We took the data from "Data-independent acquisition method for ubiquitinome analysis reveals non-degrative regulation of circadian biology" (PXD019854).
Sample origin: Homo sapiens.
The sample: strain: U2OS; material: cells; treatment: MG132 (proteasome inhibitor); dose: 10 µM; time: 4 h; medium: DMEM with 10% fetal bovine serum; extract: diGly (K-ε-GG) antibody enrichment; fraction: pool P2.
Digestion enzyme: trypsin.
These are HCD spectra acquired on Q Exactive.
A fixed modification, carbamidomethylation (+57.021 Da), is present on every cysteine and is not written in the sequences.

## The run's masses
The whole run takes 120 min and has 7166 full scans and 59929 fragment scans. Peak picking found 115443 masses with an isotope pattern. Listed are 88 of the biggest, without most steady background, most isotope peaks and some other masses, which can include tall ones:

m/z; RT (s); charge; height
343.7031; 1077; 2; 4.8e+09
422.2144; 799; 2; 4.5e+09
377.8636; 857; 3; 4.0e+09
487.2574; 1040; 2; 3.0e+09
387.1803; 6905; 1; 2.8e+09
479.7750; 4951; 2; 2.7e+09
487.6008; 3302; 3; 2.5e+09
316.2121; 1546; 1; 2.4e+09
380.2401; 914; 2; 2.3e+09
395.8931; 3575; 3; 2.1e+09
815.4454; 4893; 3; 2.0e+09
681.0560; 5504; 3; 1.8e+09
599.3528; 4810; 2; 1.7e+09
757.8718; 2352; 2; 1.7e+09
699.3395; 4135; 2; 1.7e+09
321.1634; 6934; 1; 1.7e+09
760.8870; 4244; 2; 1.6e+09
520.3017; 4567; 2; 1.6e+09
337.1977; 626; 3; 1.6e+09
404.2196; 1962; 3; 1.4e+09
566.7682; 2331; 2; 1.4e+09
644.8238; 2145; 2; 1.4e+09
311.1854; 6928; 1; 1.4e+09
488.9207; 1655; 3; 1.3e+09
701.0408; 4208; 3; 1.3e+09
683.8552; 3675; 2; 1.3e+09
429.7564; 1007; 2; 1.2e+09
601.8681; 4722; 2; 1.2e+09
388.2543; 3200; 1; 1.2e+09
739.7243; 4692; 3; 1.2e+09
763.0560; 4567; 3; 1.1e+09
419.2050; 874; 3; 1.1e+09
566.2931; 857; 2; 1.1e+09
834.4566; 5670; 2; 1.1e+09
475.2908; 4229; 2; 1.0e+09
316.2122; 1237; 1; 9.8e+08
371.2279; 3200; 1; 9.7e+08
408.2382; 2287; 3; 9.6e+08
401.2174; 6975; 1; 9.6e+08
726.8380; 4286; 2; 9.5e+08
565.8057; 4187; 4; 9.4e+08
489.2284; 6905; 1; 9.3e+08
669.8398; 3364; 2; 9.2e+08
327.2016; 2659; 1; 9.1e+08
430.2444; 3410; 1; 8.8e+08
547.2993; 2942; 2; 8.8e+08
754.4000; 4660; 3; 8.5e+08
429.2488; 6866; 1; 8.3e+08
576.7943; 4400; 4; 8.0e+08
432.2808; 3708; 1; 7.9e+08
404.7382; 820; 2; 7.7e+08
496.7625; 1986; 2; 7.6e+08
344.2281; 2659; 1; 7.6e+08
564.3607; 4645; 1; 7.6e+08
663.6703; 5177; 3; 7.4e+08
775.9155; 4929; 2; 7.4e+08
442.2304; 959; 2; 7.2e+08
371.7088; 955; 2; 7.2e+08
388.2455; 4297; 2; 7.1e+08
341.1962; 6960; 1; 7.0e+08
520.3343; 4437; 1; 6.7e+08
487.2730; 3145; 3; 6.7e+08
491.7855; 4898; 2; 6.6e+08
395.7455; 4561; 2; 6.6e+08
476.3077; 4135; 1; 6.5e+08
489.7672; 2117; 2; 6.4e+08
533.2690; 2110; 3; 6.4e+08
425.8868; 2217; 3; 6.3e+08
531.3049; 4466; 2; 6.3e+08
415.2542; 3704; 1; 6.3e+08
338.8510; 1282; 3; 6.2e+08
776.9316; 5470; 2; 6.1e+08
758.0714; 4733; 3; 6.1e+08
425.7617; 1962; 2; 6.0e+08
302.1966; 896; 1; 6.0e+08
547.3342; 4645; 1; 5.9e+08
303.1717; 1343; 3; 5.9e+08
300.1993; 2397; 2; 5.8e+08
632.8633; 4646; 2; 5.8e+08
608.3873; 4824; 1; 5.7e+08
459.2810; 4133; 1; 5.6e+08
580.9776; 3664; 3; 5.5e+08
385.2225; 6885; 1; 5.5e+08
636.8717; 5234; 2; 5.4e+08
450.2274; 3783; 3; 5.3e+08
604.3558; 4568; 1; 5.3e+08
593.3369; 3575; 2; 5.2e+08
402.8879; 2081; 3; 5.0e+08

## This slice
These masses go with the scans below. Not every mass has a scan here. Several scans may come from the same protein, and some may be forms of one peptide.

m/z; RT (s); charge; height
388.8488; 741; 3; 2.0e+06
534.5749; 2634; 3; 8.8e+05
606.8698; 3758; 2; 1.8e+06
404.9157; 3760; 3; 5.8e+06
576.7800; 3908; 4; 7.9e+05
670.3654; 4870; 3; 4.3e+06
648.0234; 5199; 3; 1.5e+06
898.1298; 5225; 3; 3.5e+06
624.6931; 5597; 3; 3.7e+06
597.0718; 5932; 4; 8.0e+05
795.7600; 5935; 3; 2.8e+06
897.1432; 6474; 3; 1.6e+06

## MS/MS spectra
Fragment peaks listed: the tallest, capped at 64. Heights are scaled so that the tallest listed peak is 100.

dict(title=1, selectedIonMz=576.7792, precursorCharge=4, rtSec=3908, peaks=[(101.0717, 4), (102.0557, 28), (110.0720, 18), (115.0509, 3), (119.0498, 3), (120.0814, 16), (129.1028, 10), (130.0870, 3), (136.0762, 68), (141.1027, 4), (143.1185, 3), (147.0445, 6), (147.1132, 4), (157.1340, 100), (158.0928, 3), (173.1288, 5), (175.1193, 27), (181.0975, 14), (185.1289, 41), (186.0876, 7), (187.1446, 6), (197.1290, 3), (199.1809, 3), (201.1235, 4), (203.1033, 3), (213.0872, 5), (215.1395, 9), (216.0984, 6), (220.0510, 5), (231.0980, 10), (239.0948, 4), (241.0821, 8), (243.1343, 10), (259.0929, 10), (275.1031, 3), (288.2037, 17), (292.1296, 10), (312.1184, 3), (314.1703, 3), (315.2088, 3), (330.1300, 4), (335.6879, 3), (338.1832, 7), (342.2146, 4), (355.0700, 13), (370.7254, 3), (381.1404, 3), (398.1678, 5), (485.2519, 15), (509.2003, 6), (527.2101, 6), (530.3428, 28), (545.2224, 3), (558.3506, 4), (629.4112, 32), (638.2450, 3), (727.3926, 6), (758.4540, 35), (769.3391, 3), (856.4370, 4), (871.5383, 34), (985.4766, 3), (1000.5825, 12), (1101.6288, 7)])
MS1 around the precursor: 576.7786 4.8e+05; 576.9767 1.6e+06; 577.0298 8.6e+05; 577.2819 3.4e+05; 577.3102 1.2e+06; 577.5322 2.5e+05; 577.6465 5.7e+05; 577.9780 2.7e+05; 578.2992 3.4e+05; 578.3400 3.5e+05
Assignment: YQVGVHYELTEEEK[GG]FYR, 0.90
From: Cytoplasmic dynein 1 heavy chain 1 (DYNC1H1, Q14204)
Marked peaks: 175.12 [y1], 338.18 [y2], 485.25 [y3], 727.39 [y4], 243.13 [y4+++], 856.44 [y5], 985.48 [y6], 292.13 [b2], 158.09 [y1-NH3], 275.10 [b2-NH3], 101.07 [imm(Q)], 102.06 [imm(E)], 110.07 [imm(H)], 120.08 [imm(F)], 136.08 [imm(Y)]

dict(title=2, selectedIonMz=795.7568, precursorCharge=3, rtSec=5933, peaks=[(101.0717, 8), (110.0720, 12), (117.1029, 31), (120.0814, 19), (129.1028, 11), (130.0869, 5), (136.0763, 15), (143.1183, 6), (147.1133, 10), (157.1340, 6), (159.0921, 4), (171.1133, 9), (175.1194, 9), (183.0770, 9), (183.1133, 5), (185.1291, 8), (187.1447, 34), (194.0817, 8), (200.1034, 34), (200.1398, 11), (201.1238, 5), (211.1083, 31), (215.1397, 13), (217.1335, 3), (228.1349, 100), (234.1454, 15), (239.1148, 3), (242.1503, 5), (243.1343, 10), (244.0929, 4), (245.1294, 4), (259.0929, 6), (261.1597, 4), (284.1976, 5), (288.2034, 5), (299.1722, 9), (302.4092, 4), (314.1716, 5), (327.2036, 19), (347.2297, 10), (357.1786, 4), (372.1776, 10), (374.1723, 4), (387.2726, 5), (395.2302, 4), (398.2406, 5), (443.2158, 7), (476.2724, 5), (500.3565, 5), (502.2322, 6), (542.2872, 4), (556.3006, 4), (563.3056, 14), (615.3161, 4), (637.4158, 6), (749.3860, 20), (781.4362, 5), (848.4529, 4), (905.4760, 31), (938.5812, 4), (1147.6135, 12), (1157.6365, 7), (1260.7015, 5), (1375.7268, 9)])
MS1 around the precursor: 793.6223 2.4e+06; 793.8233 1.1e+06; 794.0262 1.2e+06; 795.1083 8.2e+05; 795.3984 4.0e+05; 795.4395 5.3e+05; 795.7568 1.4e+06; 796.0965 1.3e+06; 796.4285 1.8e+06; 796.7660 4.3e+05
Assignment: VQVALEELQDLK[GG]GVWSELSK, 0.90
From: Cytoplasmic dynein 1 heavy chain 1 (DYNC1H1, Q14204)
Marked peaks: 147.11 [y1], 234.15 [y2], 347.23 [y3], 476.27 [y4], 563.31 [y5], 749.39 [y6], 848.45 [y7], 905.48 [y8], 1147.61 [y9], 1260.70 [y10], 1375.73 [y11], 228.13 [b2], 327.20 [b3], 398.24 [b4], 129.10 [y1-H2O], 130.09 [y1-NH3], 211.11 [b2-NH3], 200.14 [a2], 143.12 [VA-CO internal], 157.13 [AL-CO internal], 171.11 [VA internal], 183.11 [LS-H2O internal], 185.13 [AL internal], 201.12 [LS internal], 215.14 [LE-CO internal], 242.15 [LQ internal], 243.13 [LE internal], 244.09 [QD internal], 259.09 [EE internal], 284.20 [VAL internal], 299.17 [QVA internal], 314.17 [ALE internal], 357.18 [LQD internal], 372.18 [LEE internal], 443.22 [ALEE internal], 502.23 [VWSE internal], 101.07 [imm(Q)], 159.09 [imm(W)]

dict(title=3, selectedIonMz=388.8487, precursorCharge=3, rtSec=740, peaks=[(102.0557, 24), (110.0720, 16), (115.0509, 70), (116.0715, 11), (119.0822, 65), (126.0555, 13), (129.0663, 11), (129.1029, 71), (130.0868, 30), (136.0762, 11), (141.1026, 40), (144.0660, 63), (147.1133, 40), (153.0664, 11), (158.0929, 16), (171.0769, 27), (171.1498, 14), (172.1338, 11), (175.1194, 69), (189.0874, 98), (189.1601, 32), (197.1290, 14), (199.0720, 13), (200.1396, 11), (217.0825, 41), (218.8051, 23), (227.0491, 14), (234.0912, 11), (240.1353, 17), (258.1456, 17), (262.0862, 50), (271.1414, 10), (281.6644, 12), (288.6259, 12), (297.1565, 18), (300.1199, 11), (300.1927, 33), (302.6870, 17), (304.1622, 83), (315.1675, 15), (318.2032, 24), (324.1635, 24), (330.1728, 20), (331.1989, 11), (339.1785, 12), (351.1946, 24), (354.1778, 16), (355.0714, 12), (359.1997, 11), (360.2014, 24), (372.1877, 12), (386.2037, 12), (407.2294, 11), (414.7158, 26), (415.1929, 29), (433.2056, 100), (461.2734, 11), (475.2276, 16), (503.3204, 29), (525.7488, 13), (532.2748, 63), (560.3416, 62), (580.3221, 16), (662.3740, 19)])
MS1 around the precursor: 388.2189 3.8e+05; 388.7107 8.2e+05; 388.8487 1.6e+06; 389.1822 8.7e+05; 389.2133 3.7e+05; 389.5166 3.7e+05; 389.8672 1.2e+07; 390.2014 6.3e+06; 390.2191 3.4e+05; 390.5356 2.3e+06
Assignment: TCEK[GG]VEER, 0.90
From: Cytoplasmic dynein 1 heavy chain 1 (DYNC1H1, Q14204)
Marked peaks: 175.12 [y1], 304.16 [y2], 433.21 [y3], 532.27 [y4], 262.09 [b2], 158.09 [y1-NH3], 415.19 [y3-H2O], 234.09 [a2], 102.06 [imm(E)]

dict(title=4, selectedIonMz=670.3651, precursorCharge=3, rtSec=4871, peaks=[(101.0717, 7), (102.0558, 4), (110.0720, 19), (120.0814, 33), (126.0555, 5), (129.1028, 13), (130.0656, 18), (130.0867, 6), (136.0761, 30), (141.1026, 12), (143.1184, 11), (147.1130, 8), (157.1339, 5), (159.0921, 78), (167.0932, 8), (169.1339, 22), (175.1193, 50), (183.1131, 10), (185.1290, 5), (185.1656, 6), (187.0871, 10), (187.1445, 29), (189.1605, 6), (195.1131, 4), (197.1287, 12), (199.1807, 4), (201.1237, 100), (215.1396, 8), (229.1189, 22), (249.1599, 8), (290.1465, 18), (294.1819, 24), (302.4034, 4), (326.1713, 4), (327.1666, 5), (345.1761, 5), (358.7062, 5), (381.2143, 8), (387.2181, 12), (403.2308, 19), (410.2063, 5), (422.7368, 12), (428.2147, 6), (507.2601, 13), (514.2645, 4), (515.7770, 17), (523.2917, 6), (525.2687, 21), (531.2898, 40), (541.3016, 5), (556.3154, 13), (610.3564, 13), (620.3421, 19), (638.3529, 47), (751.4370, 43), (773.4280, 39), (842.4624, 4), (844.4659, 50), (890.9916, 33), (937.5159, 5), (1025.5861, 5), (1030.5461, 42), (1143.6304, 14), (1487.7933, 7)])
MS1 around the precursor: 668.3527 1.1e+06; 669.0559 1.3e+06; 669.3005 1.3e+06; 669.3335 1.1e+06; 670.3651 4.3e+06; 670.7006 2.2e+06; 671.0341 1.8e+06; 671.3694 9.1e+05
Assignment: DLPPVSGSIIWAK[GG]QIDR, 0.99
From: Cytoplasmic dynein 1 heavy chain 1 (DYNC1H1, Q14204)
Marked peaks: 175.12 [y1], 290.15 [y2], 403.23 [y3], 531.29 [y4], 773.43 [y5], 387.22 [y5++], 844.47 [y6], 422.74 [y6++], 1030.55 [y7], 515.78 [y7++], 1143.63 [y8], 1487.79 [y12], 842.46 [y14++], 890.99 [y15++], 229.12 [b2], 326.17 [b3], 514.26 [y4-NH3], 507.26 [y7-NH3++], 620.34 [y9-NH3++], 201.12 [a2], 169.13 [PV-CO internal], 195.11 [PP internal], 197.13 [PV internal], 294.18 [PPV internal], 345.18 [SGSI internal], 381.21 [PPVS internal], 428.21 [PVSGS internal], 525.27 [PPVSGS internal], 541.30 [PVSGSI internal], 101.07 [imm(Q)], 159.09 [imm(W)]

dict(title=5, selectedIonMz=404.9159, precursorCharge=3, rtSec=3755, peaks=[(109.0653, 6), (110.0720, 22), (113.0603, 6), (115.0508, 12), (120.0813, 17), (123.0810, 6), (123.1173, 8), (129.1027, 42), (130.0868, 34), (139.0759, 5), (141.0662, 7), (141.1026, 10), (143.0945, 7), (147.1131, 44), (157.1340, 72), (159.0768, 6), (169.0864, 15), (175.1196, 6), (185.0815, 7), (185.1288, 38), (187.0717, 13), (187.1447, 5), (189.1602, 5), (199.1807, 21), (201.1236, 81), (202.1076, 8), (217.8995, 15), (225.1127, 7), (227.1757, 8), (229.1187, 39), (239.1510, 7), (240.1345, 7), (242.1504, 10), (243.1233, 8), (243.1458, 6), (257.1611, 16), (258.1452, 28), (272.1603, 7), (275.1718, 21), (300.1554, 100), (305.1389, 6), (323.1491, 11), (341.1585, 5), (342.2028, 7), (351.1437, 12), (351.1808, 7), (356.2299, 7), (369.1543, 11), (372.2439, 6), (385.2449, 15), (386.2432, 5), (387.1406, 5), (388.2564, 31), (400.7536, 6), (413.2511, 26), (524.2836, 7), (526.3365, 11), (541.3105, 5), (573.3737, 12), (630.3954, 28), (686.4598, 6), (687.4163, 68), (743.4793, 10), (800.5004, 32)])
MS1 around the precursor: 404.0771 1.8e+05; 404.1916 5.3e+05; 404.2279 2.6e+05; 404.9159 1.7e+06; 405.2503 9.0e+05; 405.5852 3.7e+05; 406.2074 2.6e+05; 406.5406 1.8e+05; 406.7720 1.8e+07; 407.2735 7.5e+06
Assignment: LADLLGK[GG]IQK, 0.99
From: Cytoplasmic dynein 1 heavy chain 1 (DYNC1H1, Q14204)
Marked peaks: 147.11 [y1], 275.17 [y2], 388.26 [y3], 630.40 [y4], 687.42 [y5], 800.50 [y6], 400.75 [y6++], 185.13 [b2], 300.16 [b3], 129.10 [y1-H2O], 130.09 [y1-NH3], 257.16 [y2-H2O], 258.15 [y2-NH3], 157.13 [a2], 272.16 [a3], 159.08 [AD-CO internal], 187.07 [AD internal], 199.18 [LL-CO internal], 201.12 [DL-CO internal], 227.18 [LL internal], 229.12 [DL internal], 242.15 [IQ internal], 342.20 [DLL internal], 356.23 [K[GG]I internal], 413.25 [LGK[GG] internal], 526.34 [LLGK[GG] internal], 541.31 [GK[GG]IQ internal]

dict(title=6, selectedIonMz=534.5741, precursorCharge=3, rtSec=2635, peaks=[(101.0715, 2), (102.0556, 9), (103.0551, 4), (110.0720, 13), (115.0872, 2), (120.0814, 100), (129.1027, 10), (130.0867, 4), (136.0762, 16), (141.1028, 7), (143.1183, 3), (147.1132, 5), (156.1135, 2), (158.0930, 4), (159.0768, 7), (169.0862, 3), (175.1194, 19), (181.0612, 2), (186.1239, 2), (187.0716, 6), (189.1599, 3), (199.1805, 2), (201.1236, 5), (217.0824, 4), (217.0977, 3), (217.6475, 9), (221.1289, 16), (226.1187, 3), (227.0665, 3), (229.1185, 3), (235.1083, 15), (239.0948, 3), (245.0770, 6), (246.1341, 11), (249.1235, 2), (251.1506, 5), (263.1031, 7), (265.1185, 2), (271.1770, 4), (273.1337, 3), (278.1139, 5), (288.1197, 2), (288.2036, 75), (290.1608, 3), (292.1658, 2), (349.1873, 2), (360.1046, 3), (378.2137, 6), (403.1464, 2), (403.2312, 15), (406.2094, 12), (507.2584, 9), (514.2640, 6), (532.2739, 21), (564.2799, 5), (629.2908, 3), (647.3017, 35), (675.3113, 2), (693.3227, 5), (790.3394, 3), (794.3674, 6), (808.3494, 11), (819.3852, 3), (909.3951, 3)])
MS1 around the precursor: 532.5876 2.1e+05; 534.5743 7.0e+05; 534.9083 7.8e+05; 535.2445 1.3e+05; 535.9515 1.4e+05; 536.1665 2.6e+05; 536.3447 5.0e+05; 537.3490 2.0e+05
Assignment: K[GG]YTGEDFDEDLR, 0.99
From: Cytoplasmic dynein 1 heavy chain 1 (DYNC1H1, Q14204)
Marked peaks: 175.12 [y1], 288.20 [y2], 403.23 [y3], 532.27 [y4], 647.30 [y5], 794.37 [y6], 909.40 [y7], 406.21 [b2], 507.26 [b3], 564.28 [b4], 693.32 [b5], 808.35 [b6], 158.09 [y1-NH3], 271.18 [y2-NH3], 514.26 [y4-H2O], 629.29 [y5-H2O], 675.31 [b5-H2O], 790.34 [b6-H2O], 378.21 [a2], 159.08 [TG internal], 187.07 [GE internal], 201.12 [DL-CO internal], 217.08 [ED-CO internal], 227.07 [ED-H2O internal], 229.12 [DL internal], 235.11 [DF-CO internal], 245.08 [ED internal], 263.10 [DF internal], 265.12 [YT internal], 288.12 [TGE internal], 360.10 [DED internal], 403.15 [TGED internal], 102.06 [imm(E)], 120.08 [imm(F)], 136.08 [imm(Y)]

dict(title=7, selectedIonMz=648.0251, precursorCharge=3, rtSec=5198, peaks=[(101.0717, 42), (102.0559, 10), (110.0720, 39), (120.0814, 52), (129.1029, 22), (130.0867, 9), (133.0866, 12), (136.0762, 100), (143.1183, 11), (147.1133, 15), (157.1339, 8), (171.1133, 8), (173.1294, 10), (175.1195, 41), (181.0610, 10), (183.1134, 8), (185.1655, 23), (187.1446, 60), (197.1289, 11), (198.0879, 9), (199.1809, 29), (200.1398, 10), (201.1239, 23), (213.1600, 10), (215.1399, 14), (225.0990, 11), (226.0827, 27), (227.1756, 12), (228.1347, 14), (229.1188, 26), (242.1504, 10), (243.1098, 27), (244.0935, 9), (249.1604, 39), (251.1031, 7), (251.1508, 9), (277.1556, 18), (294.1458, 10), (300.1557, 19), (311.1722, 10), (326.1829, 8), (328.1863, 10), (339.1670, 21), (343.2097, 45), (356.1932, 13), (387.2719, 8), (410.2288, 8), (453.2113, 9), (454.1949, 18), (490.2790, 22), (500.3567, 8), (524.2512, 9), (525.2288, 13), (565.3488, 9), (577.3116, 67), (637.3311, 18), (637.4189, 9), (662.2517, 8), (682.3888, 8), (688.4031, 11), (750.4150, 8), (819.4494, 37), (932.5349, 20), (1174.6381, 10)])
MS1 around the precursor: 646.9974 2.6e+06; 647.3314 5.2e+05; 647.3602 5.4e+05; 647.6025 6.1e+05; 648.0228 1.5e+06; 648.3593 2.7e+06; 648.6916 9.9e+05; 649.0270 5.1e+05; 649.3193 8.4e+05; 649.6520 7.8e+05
Assignment: QNLDALLNQLK[GG]SFPAR, 0.99
From: Cytoplasmic dynein 1 heavy chain 1 (DYNC1H1, Q14204)
Marked peaks: 175.12 [y1], 343.21 [y3], 490.28 [y4], 577.31 [y5], 819.45 [y6], 410.23 [y6++], 932.53 [y7], 1174.64 [y9], 243.11 [b2], 356.19 [b3], 326.18 [y3-NH3], 225.10 [b2-H2O], 226.08 [b2-NH3], 339.17 [b3-NH3], 453.21 [b4-H2O], 454.19 [b4-NH3], 524.25 [b5-H2O], 525.23 [b5-NH3], 637.33 [b6-H2O], 750.42 [b7-H2O], 101.07 [a1], 199.18 [LL-CO internal], 200.14 [NL-CO internal], 201.12 [LD-CO internal], 227.18 [LL internal], 228.13 [NL internal], 229.12 [LD internal], 242.15 [QL internal], 300.16 [LDA internal], 120.08 [imm(F)]

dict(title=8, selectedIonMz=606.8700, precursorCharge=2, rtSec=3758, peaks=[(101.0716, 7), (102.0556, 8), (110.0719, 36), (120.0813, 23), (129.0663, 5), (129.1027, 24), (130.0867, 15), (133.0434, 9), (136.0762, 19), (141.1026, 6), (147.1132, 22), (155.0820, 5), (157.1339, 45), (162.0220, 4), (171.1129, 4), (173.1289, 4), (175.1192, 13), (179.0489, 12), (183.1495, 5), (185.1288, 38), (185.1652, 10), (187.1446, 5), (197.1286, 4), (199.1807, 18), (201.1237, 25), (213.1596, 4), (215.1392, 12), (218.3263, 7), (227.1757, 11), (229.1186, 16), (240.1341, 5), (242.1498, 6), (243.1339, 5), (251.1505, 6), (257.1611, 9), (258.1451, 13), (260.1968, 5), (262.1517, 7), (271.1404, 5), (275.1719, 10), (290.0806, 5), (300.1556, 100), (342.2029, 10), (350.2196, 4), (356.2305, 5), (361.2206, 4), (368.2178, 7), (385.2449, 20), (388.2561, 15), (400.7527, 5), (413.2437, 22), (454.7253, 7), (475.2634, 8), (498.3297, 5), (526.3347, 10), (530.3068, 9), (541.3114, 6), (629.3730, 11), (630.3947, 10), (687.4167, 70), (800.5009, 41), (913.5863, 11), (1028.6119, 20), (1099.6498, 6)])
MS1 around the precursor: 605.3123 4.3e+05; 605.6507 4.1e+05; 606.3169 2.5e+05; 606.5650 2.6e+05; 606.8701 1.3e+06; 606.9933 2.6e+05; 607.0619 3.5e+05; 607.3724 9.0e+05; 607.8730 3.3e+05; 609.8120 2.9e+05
Same neutral mass as scan 5, in a different charge state and at about the same time. The peaks in common include scan 5's b3, y1, y2, y3, y4, y5, y6 and y6++.
Assignment: LADLLGK[GG]IQK, 0.99
From: Cytoplasmic dynein 1 heavy chain 1 (DYNC1H1, Q14204)
Marked peaks: 147.11 [y1], 275.17 [y2], 388.26 [y3], 630.39 [y4], 687.42 [y5], 800.50 [y6], 400.75 [y6++], 913.59 [y7], 1028.61 [y8], 1099.65 [y9], 185.13 [b2], 300.16 [b3], 413.24 [b4], 129.10 [y1-H2O], 130.09 [y1-NH3], 257.16 [y2-H2O], 258.15 [y2-NH3], 157.13 [a2], 385.24 [a4], 171.11 [LG internal], 199.18 [LL-CO internal], 201.12 [DL-CO internal], 227.18 [LL internal], 229.12 [DL internal], 242.15 [IQ internal], 342.20 [DLL internal], 356.23 [K[GG]I internal], 526.33 [LLGK[GG] internal], 541.31 [GK[GG]IQ internal], 101.07 [imm(Q)]

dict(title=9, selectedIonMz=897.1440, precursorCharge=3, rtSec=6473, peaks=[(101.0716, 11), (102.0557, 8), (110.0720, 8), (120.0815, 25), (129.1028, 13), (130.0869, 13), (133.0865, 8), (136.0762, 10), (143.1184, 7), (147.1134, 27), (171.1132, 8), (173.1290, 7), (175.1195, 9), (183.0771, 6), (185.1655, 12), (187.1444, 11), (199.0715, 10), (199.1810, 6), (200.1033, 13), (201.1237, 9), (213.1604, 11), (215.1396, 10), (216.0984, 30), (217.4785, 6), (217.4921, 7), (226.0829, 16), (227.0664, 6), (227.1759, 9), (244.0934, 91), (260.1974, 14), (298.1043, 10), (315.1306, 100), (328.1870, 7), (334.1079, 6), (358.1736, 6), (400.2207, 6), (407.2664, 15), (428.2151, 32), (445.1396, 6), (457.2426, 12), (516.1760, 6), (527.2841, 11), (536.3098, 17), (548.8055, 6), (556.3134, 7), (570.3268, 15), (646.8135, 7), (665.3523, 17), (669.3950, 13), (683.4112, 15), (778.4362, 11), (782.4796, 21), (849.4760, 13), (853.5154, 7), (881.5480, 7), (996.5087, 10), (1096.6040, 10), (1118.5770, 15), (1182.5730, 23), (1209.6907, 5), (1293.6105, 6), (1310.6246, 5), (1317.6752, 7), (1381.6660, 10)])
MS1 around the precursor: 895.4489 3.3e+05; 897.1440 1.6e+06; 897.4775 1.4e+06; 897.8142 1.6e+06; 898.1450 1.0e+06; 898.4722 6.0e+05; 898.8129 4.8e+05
Assignment: NEAIVK[GG]DVLLVAQGEM[Oxidation]ALEEFLK, 0.99
From: Cytoplasmic dynein 1 heavy chain 1 (DYNC1H1, Q14204)
Marked peaks: 147.11 [y1], 260.20 [y2], 407.27 [y3], 536.31 [y4], 665.35 [y5], 778.44 [y6], 849.48 [y7], 996.51 [y8], 1182.57 [y10], 1310.62 [y11], 1381.67 [y12], 244.09 [b2], 315.13 [b3], 428.22 [b4], 527.28 [b5], 1096.60 [b9], 548.81 [b9++], 1209.69 [b10], 129.10 [y1-H2O], 130.09 [y1-NH3], 1118.58 [y10-CH4SO], 1293.61 [y11-NH3], 646.81 [y11-H2O++], 1317.68 [y12-CH4SO], 226.08 [b2-H2O], 227.07 [b2-NH3], 298.10 [b3-NH3], 216.10 [a2], 400.22 [a4], 143.12 [VA-CO internal], 171.11 [VA internal], 185.17 [IV-CO internal], 199.18 [LL-CO internal], 200.10 [AQ internal], 213.16 [IV internal], 227.18 [LL internal], 328.19 [DVL internal], 334.11 [GEM[Oxidation] internal], 358.17 [K[GG]D internal], 457.24 [VK[GG]D internal], 556.31 [VK[GG]DV internal], 570.33 [IVK[GG]D internal], 101.07 [imm(Q)], 102.06 [imm(E)], 120.08 [imm(F)]

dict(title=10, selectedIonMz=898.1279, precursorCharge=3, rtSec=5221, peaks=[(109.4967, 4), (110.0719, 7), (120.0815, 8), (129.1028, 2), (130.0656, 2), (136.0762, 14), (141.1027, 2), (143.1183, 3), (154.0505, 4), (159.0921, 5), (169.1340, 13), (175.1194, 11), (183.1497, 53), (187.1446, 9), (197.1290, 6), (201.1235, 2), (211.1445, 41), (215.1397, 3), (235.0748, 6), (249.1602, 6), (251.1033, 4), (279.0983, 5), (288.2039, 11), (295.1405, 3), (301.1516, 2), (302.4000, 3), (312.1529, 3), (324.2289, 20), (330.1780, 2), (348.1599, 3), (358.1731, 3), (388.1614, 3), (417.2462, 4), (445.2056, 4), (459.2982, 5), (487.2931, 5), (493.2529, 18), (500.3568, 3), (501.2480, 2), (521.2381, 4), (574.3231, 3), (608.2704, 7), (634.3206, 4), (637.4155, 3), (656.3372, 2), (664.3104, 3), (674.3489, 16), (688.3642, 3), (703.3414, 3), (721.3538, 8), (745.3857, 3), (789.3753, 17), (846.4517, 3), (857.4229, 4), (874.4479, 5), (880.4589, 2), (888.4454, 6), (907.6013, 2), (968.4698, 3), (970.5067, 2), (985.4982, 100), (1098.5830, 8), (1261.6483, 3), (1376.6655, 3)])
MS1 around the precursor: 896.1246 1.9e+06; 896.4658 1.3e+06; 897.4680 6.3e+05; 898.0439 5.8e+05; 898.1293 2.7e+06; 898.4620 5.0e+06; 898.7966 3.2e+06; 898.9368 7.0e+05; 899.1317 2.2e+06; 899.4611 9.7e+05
Assignment: PILYSNWLSK[GG]DYIPVDQEELR, 0.99
From: Cytoplasmic dynein 1 heavy chain 1 (DYNC1H1, Q14204)
Marked peaks: 175.12 [y1], 288.20 [y2], 417.25 [y3], 674.35 [y5], 789.38 [y6], 888.45 [y7], 985.50 [y8], 493.25 [y8++], 1098.58 [y9], 1261.65 [y10], 1376.67 [y11], 211.14 [b2], 324.23 [b3], 487.29 [b4], 574.32 [b5], 688.36 [b6], 874.45 [b7], 656.34 [y5-H2O], 968.47 [y8-NH3], 857.42 [b7-NH3], 970.51 [b8-NH3], 183.15 [a2], 459.30 [a4], 846.45 [a7], 169.13 [PV-CO internal], 197.13 [PV internal], 201.12 [LS internal], 251.10 [YS internal], 279.10 [DY internal], 330.18 [SK[GG] internal], 358.17 [K[GG]D internal], 388.16 [SNW internal], 445.21 [SK[GG]D internal], 501.25 [SNWL internal], 521.24 [K[GG]DY internal], 608.27 [SK[GG]DY internal], 634.32 [K[GG]DYI internal], 136.08 [imm(Y)], 159.09 [imm(W)]

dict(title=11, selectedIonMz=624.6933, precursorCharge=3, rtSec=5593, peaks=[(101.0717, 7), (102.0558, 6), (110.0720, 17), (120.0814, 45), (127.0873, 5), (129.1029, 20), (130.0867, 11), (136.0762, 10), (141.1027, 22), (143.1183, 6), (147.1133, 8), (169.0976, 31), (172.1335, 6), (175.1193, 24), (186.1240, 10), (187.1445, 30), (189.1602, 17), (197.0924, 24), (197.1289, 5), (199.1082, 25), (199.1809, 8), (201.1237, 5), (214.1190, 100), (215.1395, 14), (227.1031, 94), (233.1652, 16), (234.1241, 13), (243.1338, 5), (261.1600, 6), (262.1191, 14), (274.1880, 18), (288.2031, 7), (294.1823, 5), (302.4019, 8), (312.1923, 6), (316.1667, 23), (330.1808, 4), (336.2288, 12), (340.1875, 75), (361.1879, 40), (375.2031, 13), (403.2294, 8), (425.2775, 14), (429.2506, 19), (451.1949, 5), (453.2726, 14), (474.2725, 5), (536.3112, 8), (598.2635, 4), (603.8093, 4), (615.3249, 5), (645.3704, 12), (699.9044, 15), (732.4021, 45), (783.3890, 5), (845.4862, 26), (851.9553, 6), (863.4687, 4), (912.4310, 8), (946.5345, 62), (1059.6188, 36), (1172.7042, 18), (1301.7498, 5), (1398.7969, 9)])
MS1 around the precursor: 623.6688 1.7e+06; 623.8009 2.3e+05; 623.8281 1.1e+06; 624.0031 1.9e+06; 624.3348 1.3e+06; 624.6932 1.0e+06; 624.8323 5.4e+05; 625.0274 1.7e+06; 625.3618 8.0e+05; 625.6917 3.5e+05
Assignment: VNFLPEIITLSK[GG]EVR, 0.99
From: Cytoplasmic dynein 1 heavy chain 1 (DYNC1H1, Q14204)
Marked peaks: 175.12 [y1], 274.19 [y2], 403.23 [y3], 645.37 [y4], 732.40 [y5], 845.49 [y6], 946.53 [y7], 1059.62 [y8], 1172.70 [y9], 1301.75 [y10], 1398.80 [y11], 699.90 [y11++], 214.12 [b2], 361.19 [b3], 474.27 [b4], 197.09 [b2-NH3], 186.12 [a2], 187.14 [IT-CO internal], 197.13 [IT-H2O internal], 199.11 [PE-CO internal], 201.12 [LS internal], 215.14 [IT internal], 227.10 [PE internal], 233.17 [FL-CO internal], 234.12 [NF-CO internal], 243.13 [EI internal], 261.16 [FL internal], 262.12 [NF internal], 330.18 [SK[GG] internal], 340.19 [LPE internal], 375.20 [NFL internal], 453.27 [LPEI internal], 102.06 [imm(E)], 120.08 [imm(F)]

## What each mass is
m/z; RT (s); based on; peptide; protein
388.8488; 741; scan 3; TCEK[GG]VEER; DYNC1H1
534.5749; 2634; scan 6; K[GG]YTGEDFDEDLR; DYNC1H1
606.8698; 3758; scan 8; LADLLGK[GG]IQK; DYNC1H1
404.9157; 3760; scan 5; LADLLGK[GG]IQK; DYNC1H1
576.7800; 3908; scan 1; YQVGVHYELTEEEK[GG]FYR; DYNC1H1
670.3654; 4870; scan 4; DLPPVSGSIIWAK[GG]QIDR; DYNC1H1
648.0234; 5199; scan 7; QNLDALLNQLK[GG]SFPAR; DYNC1H1
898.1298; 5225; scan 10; PILYSNWLSK[GG]DYIPVDQEELR; DYNC1H1
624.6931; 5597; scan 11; VNFLPEIITLSK[GG]EVR; DYNC1H1
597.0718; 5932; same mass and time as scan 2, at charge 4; VQVALEELQDLK[GG]GVWSELSK; DYNC1H1
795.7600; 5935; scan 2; VQVALEELQDLK[GG]GVWSELSK; DYNC1H1
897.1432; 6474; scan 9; NEAIVK[GG]DVLLVAQGEM[Oxidation]ALEEFLK; DYNC1H1

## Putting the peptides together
- Scans 1, 2, 3, 4, 5, 6, 7, 8, 9, 10 and 11: 10 peptides of Cytoplasmic dynein 1 heavy chain 1 (DYNC1H1, Q14204). These scans cover residues 640-656, 737-751, 791-798, 1004-1020, 1319-1338, 1361-1376, 1442-1464, 1604-1613, 2870-2890 and 2966-2977 of its 4646 residues.